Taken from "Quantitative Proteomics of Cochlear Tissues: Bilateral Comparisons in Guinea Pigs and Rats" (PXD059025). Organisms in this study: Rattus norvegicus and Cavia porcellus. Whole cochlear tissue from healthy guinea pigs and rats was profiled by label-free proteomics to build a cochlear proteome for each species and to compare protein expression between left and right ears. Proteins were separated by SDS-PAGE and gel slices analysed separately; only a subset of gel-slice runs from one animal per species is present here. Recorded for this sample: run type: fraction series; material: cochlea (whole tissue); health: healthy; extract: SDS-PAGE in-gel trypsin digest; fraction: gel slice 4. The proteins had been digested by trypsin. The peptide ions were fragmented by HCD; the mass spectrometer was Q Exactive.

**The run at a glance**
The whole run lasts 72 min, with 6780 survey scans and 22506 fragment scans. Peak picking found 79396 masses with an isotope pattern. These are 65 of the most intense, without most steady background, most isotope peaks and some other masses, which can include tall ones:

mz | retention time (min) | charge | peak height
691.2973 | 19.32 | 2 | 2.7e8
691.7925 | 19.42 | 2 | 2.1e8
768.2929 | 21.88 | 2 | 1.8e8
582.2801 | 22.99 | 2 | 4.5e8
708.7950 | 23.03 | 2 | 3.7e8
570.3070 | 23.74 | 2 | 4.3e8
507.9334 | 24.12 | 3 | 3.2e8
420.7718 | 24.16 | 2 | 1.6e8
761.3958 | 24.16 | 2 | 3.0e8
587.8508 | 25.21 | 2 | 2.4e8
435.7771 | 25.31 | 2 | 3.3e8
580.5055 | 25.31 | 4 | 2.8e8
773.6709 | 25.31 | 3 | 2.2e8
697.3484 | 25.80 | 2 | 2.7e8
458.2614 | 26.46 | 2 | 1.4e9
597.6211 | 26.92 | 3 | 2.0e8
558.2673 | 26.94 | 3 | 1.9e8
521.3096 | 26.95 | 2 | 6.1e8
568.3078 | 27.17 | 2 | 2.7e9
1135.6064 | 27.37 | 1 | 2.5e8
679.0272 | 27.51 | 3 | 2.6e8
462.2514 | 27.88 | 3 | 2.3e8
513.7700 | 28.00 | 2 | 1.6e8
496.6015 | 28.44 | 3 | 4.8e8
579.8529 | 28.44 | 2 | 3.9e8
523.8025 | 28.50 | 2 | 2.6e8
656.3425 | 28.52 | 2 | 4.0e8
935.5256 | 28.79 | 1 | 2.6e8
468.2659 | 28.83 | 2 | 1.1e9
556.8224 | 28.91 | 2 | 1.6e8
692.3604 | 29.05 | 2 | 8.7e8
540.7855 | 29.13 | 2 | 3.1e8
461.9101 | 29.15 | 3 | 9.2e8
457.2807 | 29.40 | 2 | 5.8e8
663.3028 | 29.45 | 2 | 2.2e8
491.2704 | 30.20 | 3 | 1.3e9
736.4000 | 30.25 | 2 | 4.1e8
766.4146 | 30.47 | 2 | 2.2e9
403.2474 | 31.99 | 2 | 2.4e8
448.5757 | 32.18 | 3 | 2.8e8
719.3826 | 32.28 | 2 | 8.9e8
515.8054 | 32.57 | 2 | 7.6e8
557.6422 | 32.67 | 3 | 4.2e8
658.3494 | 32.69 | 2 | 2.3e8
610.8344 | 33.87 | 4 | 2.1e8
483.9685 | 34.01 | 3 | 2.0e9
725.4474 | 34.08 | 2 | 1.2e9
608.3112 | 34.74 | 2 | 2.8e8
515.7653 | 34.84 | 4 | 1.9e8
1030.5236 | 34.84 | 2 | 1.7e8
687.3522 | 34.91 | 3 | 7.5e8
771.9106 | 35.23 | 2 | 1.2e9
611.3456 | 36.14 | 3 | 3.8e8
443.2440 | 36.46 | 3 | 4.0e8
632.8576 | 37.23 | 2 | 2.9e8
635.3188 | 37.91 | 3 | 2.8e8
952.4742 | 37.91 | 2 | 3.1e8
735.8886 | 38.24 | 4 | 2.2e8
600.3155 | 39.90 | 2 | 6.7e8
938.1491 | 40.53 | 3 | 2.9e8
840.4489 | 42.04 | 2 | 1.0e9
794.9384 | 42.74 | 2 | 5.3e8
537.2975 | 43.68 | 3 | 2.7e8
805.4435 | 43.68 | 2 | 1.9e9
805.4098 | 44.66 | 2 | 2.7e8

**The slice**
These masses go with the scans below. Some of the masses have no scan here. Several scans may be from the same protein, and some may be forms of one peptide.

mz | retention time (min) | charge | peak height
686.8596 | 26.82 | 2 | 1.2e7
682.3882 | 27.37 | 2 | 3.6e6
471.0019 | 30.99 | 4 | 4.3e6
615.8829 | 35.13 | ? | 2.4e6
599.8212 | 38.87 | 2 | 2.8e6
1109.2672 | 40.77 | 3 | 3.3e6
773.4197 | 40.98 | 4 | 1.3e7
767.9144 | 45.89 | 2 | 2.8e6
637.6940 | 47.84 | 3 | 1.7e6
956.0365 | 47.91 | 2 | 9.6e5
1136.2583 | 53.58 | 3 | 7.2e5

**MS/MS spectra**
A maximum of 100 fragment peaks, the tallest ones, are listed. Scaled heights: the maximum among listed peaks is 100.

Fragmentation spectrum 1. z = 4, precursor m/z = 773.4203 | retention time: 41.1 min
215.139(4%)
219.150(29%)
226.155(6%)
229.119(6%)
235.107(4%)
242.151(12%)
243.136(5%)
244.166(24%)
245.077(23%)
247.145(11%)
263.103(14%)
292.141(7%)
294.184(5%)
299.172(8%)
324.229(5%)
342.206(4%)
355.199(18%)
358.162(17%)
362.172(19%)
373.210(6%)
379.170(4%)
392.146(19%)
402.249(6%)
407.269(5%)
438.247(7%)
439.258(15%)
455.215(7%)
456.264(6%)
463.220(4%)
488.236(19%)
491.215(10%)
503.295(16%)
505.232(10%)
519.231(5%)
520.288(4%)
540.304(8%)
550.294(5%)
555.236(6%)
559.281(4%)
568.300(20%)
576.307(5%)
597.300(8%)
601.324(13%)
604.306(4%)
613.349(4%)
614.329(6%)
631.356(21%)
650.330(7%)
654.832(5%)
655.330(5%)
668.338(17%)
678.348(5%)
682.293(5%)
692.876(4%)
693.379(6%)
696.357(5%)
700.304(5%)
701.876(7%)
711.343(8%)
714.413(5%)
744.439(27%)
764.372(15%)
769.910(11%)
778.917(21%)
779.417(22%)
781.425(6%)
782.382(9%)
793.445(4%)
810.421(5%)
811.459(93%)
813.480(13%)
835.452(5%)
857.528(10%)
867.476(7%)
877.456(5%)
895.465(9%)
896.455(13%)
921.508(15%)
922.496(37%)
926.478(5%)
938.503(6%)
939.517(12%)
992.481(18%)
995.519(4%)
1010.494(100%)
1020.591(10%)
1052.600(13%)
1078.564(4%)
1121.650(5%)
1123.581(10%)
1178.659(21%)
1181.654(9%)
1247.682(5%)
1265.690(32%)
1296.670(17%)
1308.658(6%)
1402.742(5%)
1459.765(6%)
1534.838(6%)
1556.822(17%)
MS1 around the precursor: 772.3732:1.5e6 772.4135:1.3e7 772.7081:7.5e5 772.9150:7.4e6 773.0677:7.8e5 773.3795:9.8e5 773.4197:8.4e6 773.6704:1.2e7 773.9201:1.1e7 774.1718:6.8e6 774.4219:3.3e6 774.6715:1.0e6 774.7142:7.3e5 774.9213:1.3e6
Top candidate: EAVRPDGGLDIQGLLPGHSGTYILQTLNR - 99%
Peak labels:
292.141	int. PGH
299.172	int. IQG
324.229	int. LLP
342.206	int. LDI
402.249	y3
438.247	b4-H2O
456.264	b4
503.295	y4
613.349	y5-H2O
614.329	y5-NH3
631.356	y5
650.330	b6-H2O
654.832	b13^2
655.330	b13^2 M+1
668.338	b6
692.876	y12-H2O^2
693.379	y12-H2O^2 M+1
701.876	y12^2
744.439	y6
764.372	b8-H2O
769.910	y14-H2O^2
778.917	y14^2
779.417	y14^2 M+1
782.382	b8
835.452	y15^2
857.528	y7
867.476	a9
877.456	b9-H2O
895.465	b9
992.481	b10-H2O
1010.494	b10
1020.591	y8
1121.650	y9
1123.581	b11
1178.659	y10
1247.682	y11-H2O
1265.690	y11
1308.658	b13
1402.742	y12
1459.765	y13
1534.838	b15
1556.822	y14
Probably mixed in: VFDELQPLIDEPK [z=2] - y2 244.166, b2 247.145, b3 362.172, y3 373.210, y4 488.236, b4 491.215, y5 601.324, y7 811.459, y8 939.517, y9 1052.600, y10 1181.654, y11 1296.670

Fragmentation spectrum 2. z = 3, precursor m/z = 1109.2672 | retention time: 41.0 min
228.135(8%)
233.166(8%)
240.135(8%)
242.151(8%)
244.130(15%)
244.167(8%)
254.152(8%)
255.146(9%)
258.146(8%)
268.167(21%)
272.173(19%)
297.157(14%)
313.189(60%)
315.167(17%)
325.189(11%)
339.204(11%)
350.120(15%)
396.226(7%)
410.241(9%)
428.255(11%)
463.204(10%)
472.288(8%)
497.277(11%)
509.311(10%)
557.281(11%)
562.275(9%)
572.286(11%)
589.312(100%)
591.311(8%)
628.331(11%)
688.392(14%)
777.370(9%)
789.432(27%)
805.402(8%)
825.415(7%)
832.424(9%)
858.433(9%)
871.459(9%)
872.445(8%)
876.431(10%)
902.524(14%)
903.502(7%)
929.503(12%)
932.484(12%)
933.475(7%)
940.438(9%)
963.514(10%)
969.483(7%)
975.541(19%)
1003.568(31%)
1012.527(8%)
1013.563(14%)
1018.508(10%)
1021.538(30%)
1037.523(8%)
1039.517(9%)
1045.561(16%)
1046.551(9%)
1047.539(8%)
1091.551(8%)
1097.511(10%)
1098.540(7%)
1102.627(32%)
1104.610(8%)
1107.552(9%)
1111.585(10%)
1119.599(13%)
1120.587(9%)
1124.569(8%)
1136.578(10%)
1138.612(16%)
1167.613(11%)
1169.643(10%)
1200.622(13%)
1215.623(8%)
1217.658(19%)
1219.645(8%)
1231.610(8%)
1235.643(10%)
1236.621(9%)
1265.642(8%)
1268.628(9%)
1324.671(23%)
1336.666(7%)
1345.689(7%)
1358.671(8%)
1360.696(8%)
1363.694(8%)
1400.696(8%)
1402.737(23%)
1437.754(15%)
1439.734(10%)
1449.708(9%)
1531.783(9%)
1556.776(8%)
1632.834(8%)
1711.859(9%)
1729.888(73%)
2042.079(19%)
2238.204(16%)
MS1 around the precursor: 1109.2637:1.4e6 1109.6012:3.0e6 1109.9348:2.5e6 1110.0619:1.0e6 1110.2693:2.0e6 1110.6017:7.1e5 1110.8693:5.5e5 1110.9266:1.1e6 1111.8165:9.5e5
Top candidate: LTAAAVSMMIVPVPSKPTEGQDVTLTVPGYPR - 99%
Peak labels:
240.135	int. AVS-H2O
242.151	int. AAV
244.130	int. TAA
254.152	int. VPG
255.146	y2-NH3
258.146	int. AVS
268.167	b3-H2O
272.173	y2
313.189	int. PSK
315.167	int. TAAA
339.204	b4-H2O
350.120	int. SMM
410.241	b5-H2O
428.255	b5
463.204	int. SMMI
509.311	b6-H2O
572.286	y5-NH3
589.312	y5
688.392	y6
789.432	y7
858.433	b9-H2O
876.431	b9
902.524	y8
929.503	y17^2
1003.568	y9
1012.527	y19-H2O^2
1021.538	y19^2
1046.551	b21-NH3^2
1102.627	y10
1119.599	y21^2
1167.613	b12-H2O
1200.622	y11-NH3
1217.658	y11
1360.696	b27-NH3^2
1402.737	y13
1437.754	b29-NH3^2
1531.783	y14
1632.834	y15
1711.859	y16-H2O
1729.888	y16
2042.079	y19
2238.204	y21

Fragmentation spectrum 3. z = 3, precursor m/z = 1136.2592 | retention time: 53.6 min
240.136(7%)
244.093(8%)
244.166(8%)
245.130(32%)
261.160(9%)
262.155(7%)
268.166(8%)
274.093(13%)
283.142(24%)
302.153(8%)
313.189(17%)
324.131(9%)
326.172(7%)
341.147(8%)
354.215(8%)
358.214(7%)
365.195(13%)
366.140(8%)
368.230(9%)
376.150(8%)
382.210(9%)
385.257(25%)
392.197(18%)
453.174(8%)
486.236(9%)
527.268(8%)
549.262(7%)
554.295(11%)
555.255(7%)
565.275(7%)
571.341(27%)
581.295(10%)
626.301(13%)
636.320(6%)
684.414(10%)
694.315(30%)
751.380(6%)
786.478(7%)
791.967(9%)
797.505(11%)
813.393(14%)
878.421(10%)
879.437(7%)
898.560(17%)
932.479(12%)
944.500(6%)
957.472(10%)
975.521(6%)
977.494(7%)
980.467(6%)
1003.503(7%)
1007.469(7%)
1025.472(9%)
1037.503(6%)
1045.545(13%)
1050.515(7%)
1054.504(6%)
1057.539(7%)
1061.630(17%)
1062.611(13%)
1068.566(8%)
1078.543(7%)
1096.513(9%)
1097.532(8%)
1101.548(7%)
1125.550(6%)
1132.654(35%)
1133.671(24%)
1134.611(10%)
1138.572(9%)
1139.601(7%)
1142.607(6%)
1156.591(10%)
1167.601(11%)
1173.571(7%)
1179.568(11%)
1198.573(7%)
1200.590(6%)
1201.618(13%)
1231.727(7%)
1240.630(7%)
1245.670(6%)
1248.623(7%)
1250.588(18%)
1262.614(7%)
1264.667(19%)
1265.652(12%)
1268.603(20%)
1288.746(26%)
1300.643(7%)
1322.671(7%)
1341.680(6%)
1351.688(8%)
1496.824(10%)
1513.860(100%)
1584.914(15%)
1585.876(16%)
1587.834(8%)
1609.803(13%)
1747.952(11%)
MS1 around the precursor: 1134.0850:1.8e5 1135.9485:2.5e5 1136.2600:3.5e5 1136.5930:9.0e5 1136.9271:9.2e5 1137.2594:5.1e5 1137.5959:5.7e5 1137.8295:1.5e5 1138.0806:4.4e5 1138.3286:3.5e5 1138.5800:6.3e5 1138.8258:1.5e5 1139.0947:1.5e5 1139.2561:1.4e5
Top candidate: IQHADEPSFATAPFFYAPQGVAYTLLWPLR - 99%
Peak labels:
283.142	b5^2
324.131	int. HAD
368.230	y3-NH3
382.210	int. PQGV
385.257	y3
392.197	int. PFF
453.174	int. HADE
565.275	b5
571.341	y4
626.301	int. PFFYA
684.414	y5
694.315	b6
797.505	y6
898.560	y7
1007.469	b9-H2O
1025.472	b9
1061.630	y8
1096.513	b10
1132.654	y9
1173.571	b22^2
1231.727	y10
1250.588	b12-H2O
1268.603	b12
1288.746	y11
1496.824	y13-NH3
1513.860	y13
1584.914	y14
1747.952	y15

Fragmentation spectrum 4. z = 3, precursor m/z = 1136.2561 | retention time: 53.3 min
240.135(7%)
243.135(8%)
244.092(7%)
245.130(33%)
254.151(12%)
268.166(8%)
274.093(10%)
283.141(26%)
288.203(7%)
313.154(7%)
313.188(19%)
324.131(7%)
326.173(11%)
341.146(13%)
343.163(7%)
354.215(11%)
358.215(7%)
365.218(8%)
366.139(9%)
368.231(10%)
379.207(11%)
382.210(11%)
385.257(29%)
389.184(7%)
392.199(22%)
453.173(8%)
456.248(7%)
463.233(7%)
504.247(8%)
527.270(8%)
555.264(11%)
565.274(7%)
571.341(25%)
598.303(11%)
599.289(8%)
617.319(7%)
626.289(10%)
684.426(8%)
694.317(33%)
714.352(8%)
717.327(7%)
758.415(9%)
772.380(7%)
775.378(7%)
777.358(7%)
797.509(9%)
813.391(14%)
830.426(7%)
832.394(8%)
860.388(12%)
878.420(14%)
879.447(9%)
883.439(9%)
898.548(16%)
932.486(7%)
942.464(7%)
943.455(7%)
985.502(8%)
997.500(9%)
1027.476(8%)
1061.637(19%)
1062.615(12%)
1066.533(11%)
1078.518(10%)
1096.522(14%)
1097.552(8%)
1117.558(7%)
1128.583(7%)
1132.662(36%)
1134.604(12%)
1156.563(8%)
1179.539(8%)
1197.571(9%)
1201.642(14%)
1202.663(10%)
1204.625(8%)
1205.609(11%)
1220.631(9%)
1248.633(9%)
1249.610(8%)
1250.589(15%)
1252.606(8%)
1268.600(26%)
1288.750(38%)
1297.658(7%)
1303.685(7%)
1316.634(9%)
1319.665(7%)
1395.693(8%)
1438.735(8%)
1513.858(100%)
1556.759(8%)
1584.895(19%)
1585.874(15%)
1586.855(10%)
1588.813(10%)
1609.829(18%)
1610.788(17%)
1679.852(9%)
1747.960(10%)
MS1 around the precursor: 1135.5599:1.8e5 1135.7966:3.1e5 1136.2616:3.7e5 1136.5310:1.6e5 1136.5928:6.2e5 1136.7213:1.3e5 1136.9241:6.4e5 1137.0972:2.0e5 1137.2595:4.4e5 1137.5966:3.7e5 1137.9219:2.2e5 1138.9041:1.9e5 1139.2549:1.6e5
Same precursor as scan 3 and at about the same time. Recurring here: scan 3's y5, y6, y7, y9, y11, y13, y14 and y15.
Top candidate: IQHADEPSFATAPFFYAPQGVAYTLLWPLR - 99%
Peak labels:
283.141	b5^2
288.203	y2
324.131	int. HAD
368.231	y3-NH3
379.207	b3
382.210	int. PQGV
385.257	y3
392.199	int. PFF
453.173	int. HADE
463.233	int. APFF
504.247	int. PSFAT
555.264	int. PFFY
565.274	b5
571.341	y4
599.289	b11^2
626.289	b12-NH3^2
684.426	y5
694.317	b6
797.509	y6
860.388	b8-H2O
898.548	y7
1096.522	b10
1132.662	y9
1179.539	b11-H2O
1197.571	b11
1250.589	b12-H2O
1268.600	b12
1288.750	y11
1513.858	y13
1584.895	y14
1747.960	y15

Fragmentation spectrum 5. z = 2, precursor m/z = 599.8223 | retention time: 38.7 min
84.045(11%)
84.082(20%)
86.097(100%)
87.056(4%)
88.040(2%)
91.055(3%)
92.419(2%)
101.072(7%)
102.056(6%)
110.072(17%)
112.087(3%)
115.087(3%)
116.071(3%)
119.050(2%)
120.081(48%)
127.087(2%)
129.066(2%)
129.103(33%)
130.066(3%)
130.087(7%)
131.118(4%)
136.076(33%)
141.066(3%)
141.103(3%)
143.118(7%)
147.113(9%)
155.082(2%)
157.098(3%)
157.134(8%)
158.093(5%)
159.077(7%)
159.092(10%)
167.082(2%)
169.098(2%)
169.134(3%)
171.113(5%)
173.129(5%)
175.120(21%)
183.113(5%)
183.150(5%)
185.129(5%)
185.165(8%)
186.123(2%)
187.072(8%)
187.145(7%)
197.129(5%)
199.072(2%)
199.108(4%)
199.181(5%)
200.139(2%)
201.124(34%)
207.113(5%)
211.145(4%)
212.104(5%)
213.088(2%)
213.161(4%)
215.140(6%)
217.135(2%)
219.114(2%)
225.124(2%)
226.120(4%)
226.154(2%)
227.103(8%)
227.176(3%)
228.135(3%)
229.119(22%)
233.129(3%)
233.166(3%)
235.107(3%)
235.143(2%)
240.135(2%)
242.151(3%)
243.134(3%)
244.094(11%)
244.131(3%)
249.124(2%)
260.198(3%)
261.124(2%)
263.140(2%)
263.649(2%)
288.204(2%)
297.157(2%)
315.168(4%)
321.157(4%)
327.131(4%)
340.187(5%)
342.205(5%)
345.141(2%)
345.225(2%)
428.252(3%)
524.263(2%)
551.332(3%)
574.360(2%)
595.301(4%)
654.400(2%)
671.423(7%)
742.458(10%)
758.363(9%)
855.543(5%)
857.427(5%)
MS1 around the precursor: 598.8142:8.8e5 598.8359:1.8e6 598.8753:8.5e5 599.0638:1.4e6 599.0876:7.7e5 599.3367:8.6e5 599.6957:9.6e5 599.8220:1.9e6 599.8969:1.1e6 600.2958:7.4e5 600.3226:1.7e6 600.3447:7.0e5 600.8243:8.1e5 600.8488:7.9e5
Top candidate: DLLVYAWYR - 99%
Peak labels:
86.097	L/I immonium
88.040	a1
112.087	R-NH3 immonium
136.076	Y immonium
158.093	y1-NH3
159.092	W immonium
175.120	y1
201.124	a2
229.119	b2
321.157	y2-NH3
342.205	b3
524.263	y3
595.301	y4
758.363	y5
857.427	y6

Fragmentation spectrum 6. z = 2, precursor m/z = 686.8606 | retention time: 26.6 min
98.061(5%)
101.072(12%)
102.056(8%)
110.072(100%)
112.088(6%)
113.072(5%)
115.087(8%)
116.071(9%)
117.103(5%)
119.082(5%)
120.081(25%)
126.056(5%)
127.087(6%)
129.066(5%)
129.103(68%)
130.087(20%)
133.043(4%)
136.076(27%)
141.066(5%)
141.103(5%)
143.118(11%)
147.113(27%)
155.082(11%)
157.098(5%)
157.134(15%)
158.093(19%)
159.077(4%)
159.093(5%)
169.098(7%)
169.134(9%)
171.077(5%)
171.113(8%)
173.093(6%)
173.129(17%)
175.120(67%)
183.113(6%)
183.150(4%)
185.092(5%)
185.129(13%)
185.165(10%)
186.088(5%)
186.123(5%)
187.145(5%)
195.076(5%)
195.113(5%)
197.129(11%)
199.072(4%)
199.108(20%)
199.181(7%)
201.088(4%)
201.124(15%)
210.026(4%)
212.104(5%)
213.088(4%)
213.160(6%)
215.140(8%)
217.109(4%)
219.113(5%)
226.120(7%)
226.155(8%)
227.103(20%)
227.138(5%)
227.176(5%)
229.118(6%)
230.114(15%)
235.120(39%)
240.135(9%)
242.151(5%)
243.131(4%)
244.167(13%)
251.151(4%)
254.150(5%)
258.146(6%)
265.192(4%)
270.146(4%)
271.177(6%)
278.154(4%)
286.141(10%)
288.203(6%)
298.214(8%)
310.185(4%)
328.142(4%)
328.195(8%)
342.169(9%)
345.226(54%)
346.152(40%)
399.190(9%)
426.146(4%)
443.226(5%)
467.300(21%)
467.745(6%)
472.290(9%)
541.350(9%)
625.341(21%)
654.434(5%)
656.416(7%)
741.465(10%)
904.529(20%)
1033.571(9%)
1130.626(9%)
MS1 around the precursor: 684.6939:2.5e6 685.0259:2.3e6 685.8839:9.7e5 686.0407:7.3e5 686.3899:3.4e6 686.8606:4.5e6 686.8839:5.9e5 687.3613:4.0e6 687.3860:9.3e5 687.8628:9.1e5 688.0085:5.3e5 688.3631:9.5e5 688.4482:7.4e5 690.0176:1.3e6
Top candidate: unidentified

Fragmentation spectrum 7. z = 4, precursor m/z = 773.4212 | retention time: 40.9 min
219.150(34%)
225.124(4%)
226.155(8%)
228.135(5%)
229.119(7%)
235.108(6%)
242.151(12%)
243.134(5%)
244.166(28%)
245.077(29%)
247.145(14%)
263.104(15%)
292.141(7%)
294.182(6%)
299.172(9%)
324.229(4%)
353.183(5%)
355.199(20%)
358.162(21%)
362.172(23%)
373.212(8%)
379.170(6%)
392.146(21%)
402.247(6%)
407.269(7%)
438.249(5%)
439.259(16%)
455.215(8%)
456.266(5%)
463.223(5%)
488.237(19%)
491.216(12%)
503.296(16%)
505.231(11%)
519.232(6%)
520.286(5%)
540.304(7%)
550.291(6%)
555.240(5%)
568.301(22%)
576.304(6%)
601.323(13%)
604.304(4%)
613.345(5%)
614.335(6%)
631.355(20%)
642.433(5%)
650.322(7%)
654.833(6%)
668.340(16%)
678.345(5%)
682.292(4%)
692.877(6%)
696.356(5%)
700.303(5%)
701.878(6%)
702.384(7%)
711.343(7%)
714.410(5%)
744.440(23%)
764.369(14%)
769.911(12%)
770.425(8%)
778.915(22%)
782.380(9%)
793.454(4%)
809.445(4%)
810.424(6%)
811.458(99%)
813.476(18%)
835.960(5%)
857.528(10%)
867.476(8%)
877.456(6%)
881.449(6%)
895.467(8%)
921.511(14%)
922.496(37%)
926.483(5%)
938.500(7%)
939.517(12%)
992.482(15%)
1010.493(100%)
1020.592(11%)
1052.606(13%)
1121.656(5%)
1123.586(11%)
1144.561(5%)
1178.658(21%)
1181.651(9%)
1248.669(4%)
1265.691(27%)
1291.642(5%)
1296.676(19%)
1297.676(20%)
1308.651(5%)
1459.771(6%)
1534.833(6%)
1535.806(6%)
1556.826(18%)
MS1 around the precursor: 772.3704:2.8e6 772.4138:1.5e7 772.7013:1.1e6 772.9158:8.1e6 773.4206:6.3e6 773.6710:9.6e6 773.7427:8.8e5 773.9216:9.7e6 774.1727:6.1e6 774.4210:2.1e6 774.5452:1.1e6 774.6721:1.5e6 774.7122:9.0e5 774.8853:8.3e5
The same precursor as scan 1 and at about the same time. Shared peaks include scan 1's y7, y8, y10, y11, y12^2, y13, y14 and y14^2.
Top candidate: EAVRPDGGLDIQGLLPGHSGTYILQTLNR - 99%
Peak labels:
228.135	int. GGL
292.141	int. PGH
299.172	int. IQG
324.229	int. LLP
402.247	y3
438.249	b4-H2O
503.296	y4
555.240	int. PDGGLD
613.345	y5-H2O
631.355	y5
650.322	b6-H2O
654.833	b13^2
668.340	b6
692.877	y12-H2O^2
701.878	y12^2
702.384	y12^2 M+1
744.440	y6
764.369	b8-H2O
769.911	y14-H2O^2
770.425	y21^3
778.915	y14^2
782.380	b8
857.528	y7
867.476	a9
877.456	b9-H2O
895.467	b9
992.482	b10-H2O
1010.493	b10
1020.592	y8
1123.586	b11
1178.658	y10
1248.669	y11-NH3
1265.691	y11
1291.642	b13-NH3
1308.651	b13
1459.771	y13
1534.833	b15
1556.826	y14
Probably mixed in: VFDELQPLIDEPK [z=2] - y2 244.166, b2 247.145, b3 362.172, y3 373.212, y4 488.237, b4 491.216, y5 601.323, b5 604.304, y6 714.410, y7 811.458, y8 939.517, y9 1052.606, y10 1181.651, y11 1296.676

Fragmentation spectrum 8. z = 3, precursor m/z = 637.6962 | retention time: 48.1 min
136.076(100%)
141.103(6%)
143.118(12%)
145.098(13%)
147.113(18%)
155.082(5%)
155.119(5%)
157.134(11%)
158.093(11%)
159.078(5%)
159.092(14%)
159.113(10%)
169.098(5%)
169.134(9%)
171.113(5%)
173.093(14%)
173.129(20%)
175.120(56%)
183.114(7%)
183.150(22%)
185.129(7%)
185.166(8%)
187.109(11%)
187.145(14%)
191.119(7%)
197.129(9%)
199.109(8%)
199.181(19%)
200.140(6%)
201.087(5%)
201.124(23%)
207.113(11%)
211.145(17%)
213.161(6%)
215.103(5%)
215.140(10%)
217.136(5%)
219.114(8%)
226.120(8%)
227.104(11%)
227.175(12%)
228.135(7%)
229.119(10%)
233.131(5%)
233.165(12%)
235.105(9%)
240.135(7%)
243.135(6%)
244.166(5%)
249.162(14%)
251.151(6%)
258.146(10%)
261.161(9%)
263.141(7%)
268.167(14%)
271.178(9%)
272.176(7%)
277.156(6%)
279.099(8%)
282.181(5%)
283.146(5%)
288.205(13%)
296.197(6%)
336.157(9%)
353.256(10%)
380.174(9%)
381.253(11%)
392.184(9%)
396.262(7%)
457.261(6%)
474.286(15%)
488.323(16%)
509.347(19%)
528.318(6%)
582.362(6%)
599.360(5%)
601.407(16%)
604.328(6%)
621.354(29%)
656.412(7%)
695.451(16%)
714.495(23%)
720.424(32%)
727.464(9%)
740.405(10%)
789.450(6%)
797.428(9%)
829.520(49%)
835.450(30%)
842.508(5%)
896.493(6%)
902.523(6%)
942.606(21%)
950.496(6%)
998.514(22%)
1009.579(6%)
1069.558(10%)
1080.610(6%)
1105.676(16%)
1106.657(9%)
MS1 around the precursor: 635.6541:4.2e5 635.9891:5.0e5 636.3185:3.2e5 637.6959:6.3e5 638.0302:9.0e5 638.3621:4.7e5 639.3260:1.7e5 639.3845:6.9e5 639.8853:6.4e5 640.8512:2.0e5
Top candidate: SVKPLGLFAYDVFWLR - 99%
Peak labels:
136.076	Y immonium
158.093	y1-NH3
159.092	W immonium
159.113	a2
169.098	b2-H2O
175.120	y1
187.109	b2
268.167	int. PLG
271.178	y2-NH3
288.205	y2
381.253	int. PLGL
396.262	int. KPLG
457.261	y3-NH3
474.286	y3
528.318	int. PLGLF
582.362	b6
599.360	int. PLGLFA
604.328	y4-NH3
621.354	y4
695.451	b7
720.424	y5
835.450	y6
998.514	y7
1069.558	y8

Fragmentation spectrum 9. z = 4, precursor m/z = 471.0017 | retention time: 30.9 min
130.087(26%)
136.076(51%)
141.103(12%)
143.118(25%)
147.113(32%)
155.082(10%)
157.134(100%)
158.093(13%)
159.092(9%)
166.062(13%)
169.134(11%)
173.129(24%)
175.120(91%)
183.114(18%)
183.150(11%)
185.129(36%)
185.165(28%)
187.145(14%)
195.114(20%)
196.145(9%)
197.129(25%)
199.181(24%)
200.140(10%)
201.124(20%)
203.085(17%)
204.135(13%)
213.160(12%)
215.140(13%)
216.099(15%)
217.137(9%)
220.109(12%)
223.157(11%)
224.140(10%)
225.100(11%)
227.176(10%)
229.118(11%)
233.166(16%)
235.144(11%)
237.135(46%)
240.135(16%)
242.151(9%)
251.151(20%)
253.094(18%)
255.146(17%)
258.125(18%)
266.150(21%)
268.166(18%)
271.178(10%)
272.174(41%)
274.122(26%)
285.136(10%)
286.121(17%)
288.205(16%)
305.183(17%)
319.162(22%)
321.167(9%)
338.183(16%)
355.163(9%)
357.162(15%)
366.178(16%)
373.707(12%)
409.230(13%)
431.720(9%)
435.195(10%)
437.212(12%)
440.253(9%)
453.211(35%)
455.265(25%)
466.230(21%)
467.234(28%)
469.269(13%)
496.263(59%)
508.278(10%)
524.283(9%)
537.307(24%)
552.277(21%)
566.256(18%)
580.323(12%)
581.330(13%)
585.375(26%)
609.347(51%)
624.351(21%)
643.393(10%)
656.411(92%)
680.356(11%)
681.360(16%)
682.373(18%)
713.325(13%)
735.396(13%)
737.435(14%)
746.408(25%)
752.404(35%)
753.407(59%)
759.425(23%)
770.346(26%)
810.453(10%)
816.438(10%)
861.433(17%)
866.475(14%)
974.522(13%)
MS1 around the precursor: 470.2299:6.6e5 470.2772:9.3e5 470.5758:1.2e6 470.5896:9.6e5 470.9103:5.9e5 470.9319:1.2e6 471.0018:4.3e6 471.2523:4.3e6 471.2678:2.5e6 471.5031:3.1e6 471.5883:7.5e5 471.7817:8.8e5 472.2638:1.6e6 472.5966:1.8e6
Top candidate: VHTDVQQVLDHLSHPR - 99%
Peak labels:
158.093	y1-NH3
175.120	y1
237.135	b2
255.146	y2-NH3
272.174	y2
338.183	b3
366.178	int. LDH
373.707	y6^2
409.230	y3
435.195	b4-H2O
453.211	b4
455.265	int. VQQV
496.263	y4
524.283	a5
552.277	b5
609.347	y5
746.408	y6
861.433	y7
974.522	y8

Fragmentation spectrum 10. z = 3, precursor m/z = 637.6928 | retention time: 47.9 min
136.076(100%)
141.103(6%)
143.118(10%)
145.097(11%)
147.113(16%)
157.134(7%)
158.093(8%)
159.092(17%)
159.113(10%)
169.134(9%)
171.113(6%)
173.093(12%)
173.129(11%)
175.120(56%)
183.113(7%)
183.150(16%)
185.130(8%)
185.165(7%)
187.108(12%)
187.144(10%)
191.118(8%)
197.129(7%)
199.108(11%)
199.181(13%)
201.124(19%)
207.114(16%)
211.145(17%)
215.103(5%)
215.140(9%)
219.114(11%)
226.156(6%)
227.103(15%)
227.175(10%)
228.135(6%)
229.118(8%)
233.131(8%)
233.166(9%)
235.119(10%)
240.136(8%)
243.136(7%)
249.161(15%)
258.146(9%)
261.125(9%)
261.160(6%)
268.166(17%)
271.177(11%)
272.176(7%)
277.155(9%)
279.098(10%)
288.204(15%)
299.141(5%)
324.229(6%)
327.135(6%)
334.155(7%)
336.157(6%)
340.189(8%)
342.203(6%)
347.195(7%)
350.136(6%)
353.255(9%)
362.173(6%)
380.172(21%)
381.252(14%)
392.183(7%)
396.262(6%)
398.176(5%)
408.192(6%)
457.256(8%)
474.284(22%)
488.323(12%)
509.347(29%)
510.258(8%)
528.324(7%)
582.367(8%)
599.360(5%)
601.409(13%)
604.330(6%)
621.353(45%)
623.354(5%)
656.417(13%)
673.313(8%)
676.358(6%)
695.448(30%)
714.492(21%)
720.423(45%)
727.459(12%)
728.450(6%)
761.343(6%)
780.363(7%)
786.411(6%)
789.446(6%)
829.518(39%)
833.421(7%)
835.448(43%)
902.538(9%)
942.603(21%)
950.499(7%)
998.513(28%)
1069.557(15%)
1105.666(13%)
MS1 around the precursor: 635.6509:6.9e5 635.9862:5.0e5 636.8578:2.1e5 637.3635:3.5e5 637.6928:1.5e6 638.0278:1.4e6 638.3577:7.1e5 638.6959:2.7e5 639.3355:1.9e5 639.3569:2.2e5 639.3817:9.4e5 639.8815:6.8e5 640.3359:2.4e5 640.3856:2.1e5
The same precursor as scan 8 and at about the same time. Recurring here: scan 8's y1, y2, y3, y4, y5, y6, y7 and y8.
Top candidate: SVKPLGLFAYDVFWLR - 99%
Peak labels:
136.076	Y immonium
158.093	y1-NH3
159.092	W immonium
159.113	a2
175.120	y1
187.108	b2
268.166	int. PLG
271.177	y2-NH3
288.204	y2
350.136	int. AYD
362.173	int. DVF
381.252	int. PLGL
396.262	int. KPLG
457.256	y3-NH3
474.284	y3
528.324	int. PLGLF
582.367	b6
599.360	int. PLGLFA
604.330	y4-NH3
621.353	y4
695.448	b7
720.423	y5
835.448	y6
998.513	y7
1069.557	y8

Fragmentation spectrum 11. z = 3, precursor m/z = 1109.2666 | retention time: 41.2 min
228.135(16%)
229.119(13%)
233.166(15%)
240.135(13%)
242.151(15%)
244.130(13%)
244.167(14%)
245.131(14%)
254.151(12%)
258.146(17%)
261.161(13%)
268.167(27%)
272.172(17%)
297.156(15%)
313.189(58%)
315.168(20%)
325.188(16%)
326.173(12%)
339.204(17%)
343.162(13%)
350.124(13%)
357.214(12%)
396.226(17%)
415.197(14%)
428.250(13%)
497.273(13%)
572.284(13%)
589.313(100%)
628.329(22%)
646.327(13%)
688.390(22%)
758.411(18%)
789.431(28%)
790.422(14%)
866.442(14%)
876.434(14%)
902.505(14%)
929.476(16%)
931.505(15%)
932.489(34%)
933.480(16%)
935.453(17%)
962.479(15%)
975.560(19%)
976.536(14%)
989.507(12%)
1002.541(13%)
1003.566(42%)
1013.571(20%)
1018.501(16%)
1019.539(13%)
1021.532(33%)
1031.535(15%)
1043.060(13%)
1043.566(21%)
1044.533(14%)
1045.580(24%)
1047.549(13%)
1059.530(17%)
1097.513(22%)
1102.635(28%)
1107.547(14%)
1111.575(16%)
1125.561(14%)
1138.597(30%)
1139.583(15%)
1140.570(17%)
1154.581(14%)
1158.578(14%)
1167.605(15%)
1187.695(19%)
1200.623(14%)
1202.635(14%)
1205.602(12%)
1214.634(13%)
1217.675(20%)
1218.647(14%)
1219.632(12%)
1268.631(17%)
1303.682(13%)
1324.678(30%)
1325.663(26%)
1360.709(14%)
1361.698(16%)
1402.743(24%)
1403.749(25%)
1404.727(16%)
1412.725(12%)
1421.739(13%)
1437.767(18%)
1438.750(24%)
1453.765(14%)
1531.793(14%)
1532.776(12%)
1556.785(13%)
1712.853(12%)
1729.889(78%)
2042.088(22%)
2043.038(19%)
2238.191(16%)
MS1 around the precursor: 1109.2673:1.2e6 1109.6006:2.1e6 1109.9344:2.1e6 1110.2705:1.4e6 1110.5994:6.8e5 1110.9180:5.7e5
Same precursor as scan 2 and at about the same time. Recurring here: scan 2's y10, y11, y13, y14, y16, y19, y19^2 and y21.
Top candidate: LTAAAVSMMIVPVPSKPTEGQDVTLTVPGYPR - 99%
Peak labels:
240.135	int. AVS-H2O
242.151	int. AAV
244.130	int. TAA
254.151	int. VPG
258.146	int. AVS
268.167	b3-H2O
272.172	y2
313.189	int. PSK
315.168	int. TAAA
339.204	b4-H2O
343.162	int. QDV
350.124	int. SMM
357.214	b4
415.197	int. PGYP
428.250	b5
572.284	y5-NH3
589.313	y5
688.390	y6
789.431	y7
790.422	b16-NH3^2
876.434	b9
902.505	y8
929.476	y17^2
989.507	b10
1003.566	y9
1021.532	y19^2
1102.635	y10
1167.605	b12-H2O
1200.623	y11-NH3
1217.675	y11
1360.709	b27-NH3^2
1402.743	y13
1403.749	y13 M+1
1437.767	b29-NH3^2
1531.793	y14
1712.853	y16-NH3
1729.889	y16
2042.088	y19
2238.191	y21

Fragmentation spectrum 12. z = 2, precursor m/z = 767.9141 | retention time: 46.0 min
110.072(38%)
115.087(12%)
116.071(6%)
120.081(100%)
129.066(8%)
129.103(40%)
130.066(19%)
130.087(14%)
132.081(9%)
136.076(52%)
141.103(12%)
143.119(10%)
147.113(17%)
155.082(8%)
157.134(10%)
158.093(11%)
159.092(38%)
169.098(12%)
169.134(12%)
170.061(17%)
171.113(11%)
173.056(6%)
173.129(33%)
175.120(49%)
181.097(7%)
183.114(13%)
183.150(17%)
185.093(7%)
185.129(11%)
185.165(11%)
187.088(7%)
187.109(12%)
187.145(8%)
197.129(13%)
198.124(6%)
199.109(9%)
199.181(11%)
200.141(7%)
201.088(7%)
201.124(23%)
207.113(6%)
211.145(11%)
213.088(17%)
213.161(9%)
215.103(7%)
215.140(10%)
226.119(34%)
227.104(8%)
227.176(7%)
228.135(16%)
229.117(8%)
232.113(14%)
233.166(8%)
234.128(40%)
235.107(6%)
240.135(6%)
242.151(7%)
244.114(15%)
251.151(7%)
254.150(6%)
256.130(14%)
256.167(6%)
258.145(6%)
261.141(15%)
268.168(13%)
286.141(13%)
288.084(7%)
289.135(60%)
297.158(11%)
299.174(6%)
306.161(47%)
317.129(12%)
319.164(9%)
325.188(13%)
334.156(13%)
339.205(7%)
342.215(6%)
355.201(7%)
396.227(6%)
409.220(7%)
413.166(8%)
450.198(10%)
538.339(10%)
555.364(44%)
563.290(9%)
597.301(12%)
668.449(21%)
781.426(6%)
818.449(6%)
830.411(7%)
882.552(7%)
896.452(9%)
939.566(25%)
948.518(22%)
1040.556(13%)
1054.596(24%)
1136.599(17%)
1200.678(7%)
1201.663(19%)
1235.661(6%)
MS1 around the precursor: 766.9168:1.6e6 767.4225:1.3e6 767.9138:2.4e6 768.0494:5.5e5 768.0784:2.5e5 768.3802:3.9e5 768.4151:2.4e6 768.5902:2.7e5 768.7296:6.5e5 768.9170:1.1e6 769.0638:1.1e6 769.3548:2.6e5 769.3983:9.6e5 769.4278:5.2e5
Top candidate: WFFN[Deamidated]GDVLPVALR - 90%
Peak labels:
120.081	F immonium
158.093	y1-NH3
159.092	W immonium
175.120	y1
268.168	int. PVA
288.084	int. N[Deamidated]GD
306.161	a2
334.156	b2
342.215	y3-NH3
538.339	y5-NH3
555.364	y5
668.449	y6
882.552	y8
939.566	y9
1054.596	y10
1201.663	y11

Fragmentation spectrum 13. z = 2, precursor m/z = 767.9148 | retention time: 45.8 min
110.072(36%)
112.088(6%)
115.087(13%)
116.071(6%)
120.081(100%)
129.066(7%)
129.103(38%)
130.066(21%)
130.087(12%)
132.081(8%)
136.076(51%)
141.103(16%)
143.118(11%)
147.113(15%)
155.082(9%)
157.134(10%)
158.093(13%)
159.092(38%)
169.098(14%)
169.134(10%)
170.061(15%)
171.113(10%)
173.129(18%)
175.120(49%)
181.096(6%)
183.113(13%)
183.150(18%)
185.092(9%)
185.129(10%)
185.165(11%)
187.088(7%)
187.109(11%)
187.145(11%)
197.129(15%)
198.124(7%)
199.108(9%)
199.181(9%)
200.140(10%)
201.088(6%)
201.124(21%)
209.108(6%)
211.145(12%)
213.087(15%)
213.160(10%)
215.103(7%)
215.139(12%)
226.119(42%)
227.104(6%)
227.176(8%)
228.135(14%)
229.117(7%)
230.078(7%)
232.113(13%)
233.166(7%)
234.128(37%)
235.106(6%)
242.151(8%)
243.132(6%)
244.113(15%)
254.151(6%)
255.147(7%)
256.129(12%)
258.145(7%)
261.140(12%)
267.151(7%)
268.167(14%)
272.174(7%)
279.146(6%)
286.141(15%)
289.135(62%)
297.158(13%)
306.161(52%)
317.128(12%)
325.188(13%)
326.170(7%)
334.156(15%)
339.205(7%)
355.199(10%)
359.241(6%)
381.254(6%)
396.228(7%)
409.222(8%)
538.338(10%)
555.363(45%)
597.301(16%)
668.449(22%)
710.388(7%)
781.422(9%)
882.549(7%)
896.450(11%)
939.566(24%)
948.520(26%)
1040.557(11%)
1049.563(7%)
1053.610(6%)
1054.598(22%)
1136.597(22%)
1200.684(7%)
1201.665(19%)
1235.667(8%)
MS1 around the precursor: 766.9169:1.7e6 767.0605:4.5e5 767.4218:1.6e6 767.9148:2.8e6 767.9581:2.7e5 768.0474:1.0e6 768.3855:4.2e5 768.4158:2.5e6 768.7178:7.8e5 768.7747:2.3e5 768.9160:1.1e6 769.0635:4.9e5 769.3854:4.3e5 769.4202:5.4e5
The same precursor as scan 12 and at about the same time. Recurring here: scan 12's b2, y1, y5, y6, y8, y9, y10 and y11.
Top candidate: WFFN[Deamidated]GDVLPVALR - 90%
Peak labels:
112.088	R-NH3 immonium
120.081	F immonium
158.093	y1-NH3
159.092	W immonium
175.120	y1
268.167	int. PVA
306.161	a2
334.156	b2
359.241	y3
381.254	int. LPVA
538.338	y5-NH3
555.363	y5
668.449	y6
882.549	y8
939.566	y9
1054.598	y10
1201.665	y11

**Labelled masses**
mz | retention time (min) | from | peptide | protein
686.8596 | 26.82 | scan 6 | unlabelled | -
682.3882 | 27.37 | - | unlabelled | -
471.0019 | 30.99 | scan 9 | VHTDVQQVLDHLSHPR | TTLL12
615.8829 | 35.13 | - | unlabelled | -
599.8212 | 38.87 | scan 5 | DLLVYAWYR | CEACAM16
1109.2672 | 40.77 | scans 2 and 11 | LTAAAVSMMIVPVPSKPTEGQDVTLTVPGYPR | CEACAM16
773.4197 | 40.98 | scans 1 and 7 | EAVRPDGGLDIQGLLPGHSGTYILQTLNR | CEACAM16
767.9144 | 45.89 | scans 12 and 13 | WFFN[Deamidated]GDVLPVALR | CEACAM16
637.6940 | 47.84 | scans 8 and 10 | SVKPLGLFAYDVFWLR | TTLL12
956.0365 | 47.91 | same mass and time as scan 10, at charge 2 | SVKPLGLFAYDVFWLR | TTLL12
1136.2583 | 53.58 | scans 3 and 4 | IQHADEPSFATAPFFYAPQGVAYTLLWPLR | TTLL12

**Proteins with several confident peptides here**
- Scans 1, 2, 5, 7, 11, 12 and 13: 4 peptides of CEA cell adhesion molecule 16, tectorial membrane component (CEACAM16, H0W5K3). These scans cover residues 86-114, 166-178 and 314-354 of its 424 residues.
- Scans 3, 4, 8, 9 and 10: 3 peptides of Tubulin tyrosine ligase like 12 (TTLL12, A0A286XC85). These scans cover residues 196-225, 302-317 and 474-489 of its 639 residues.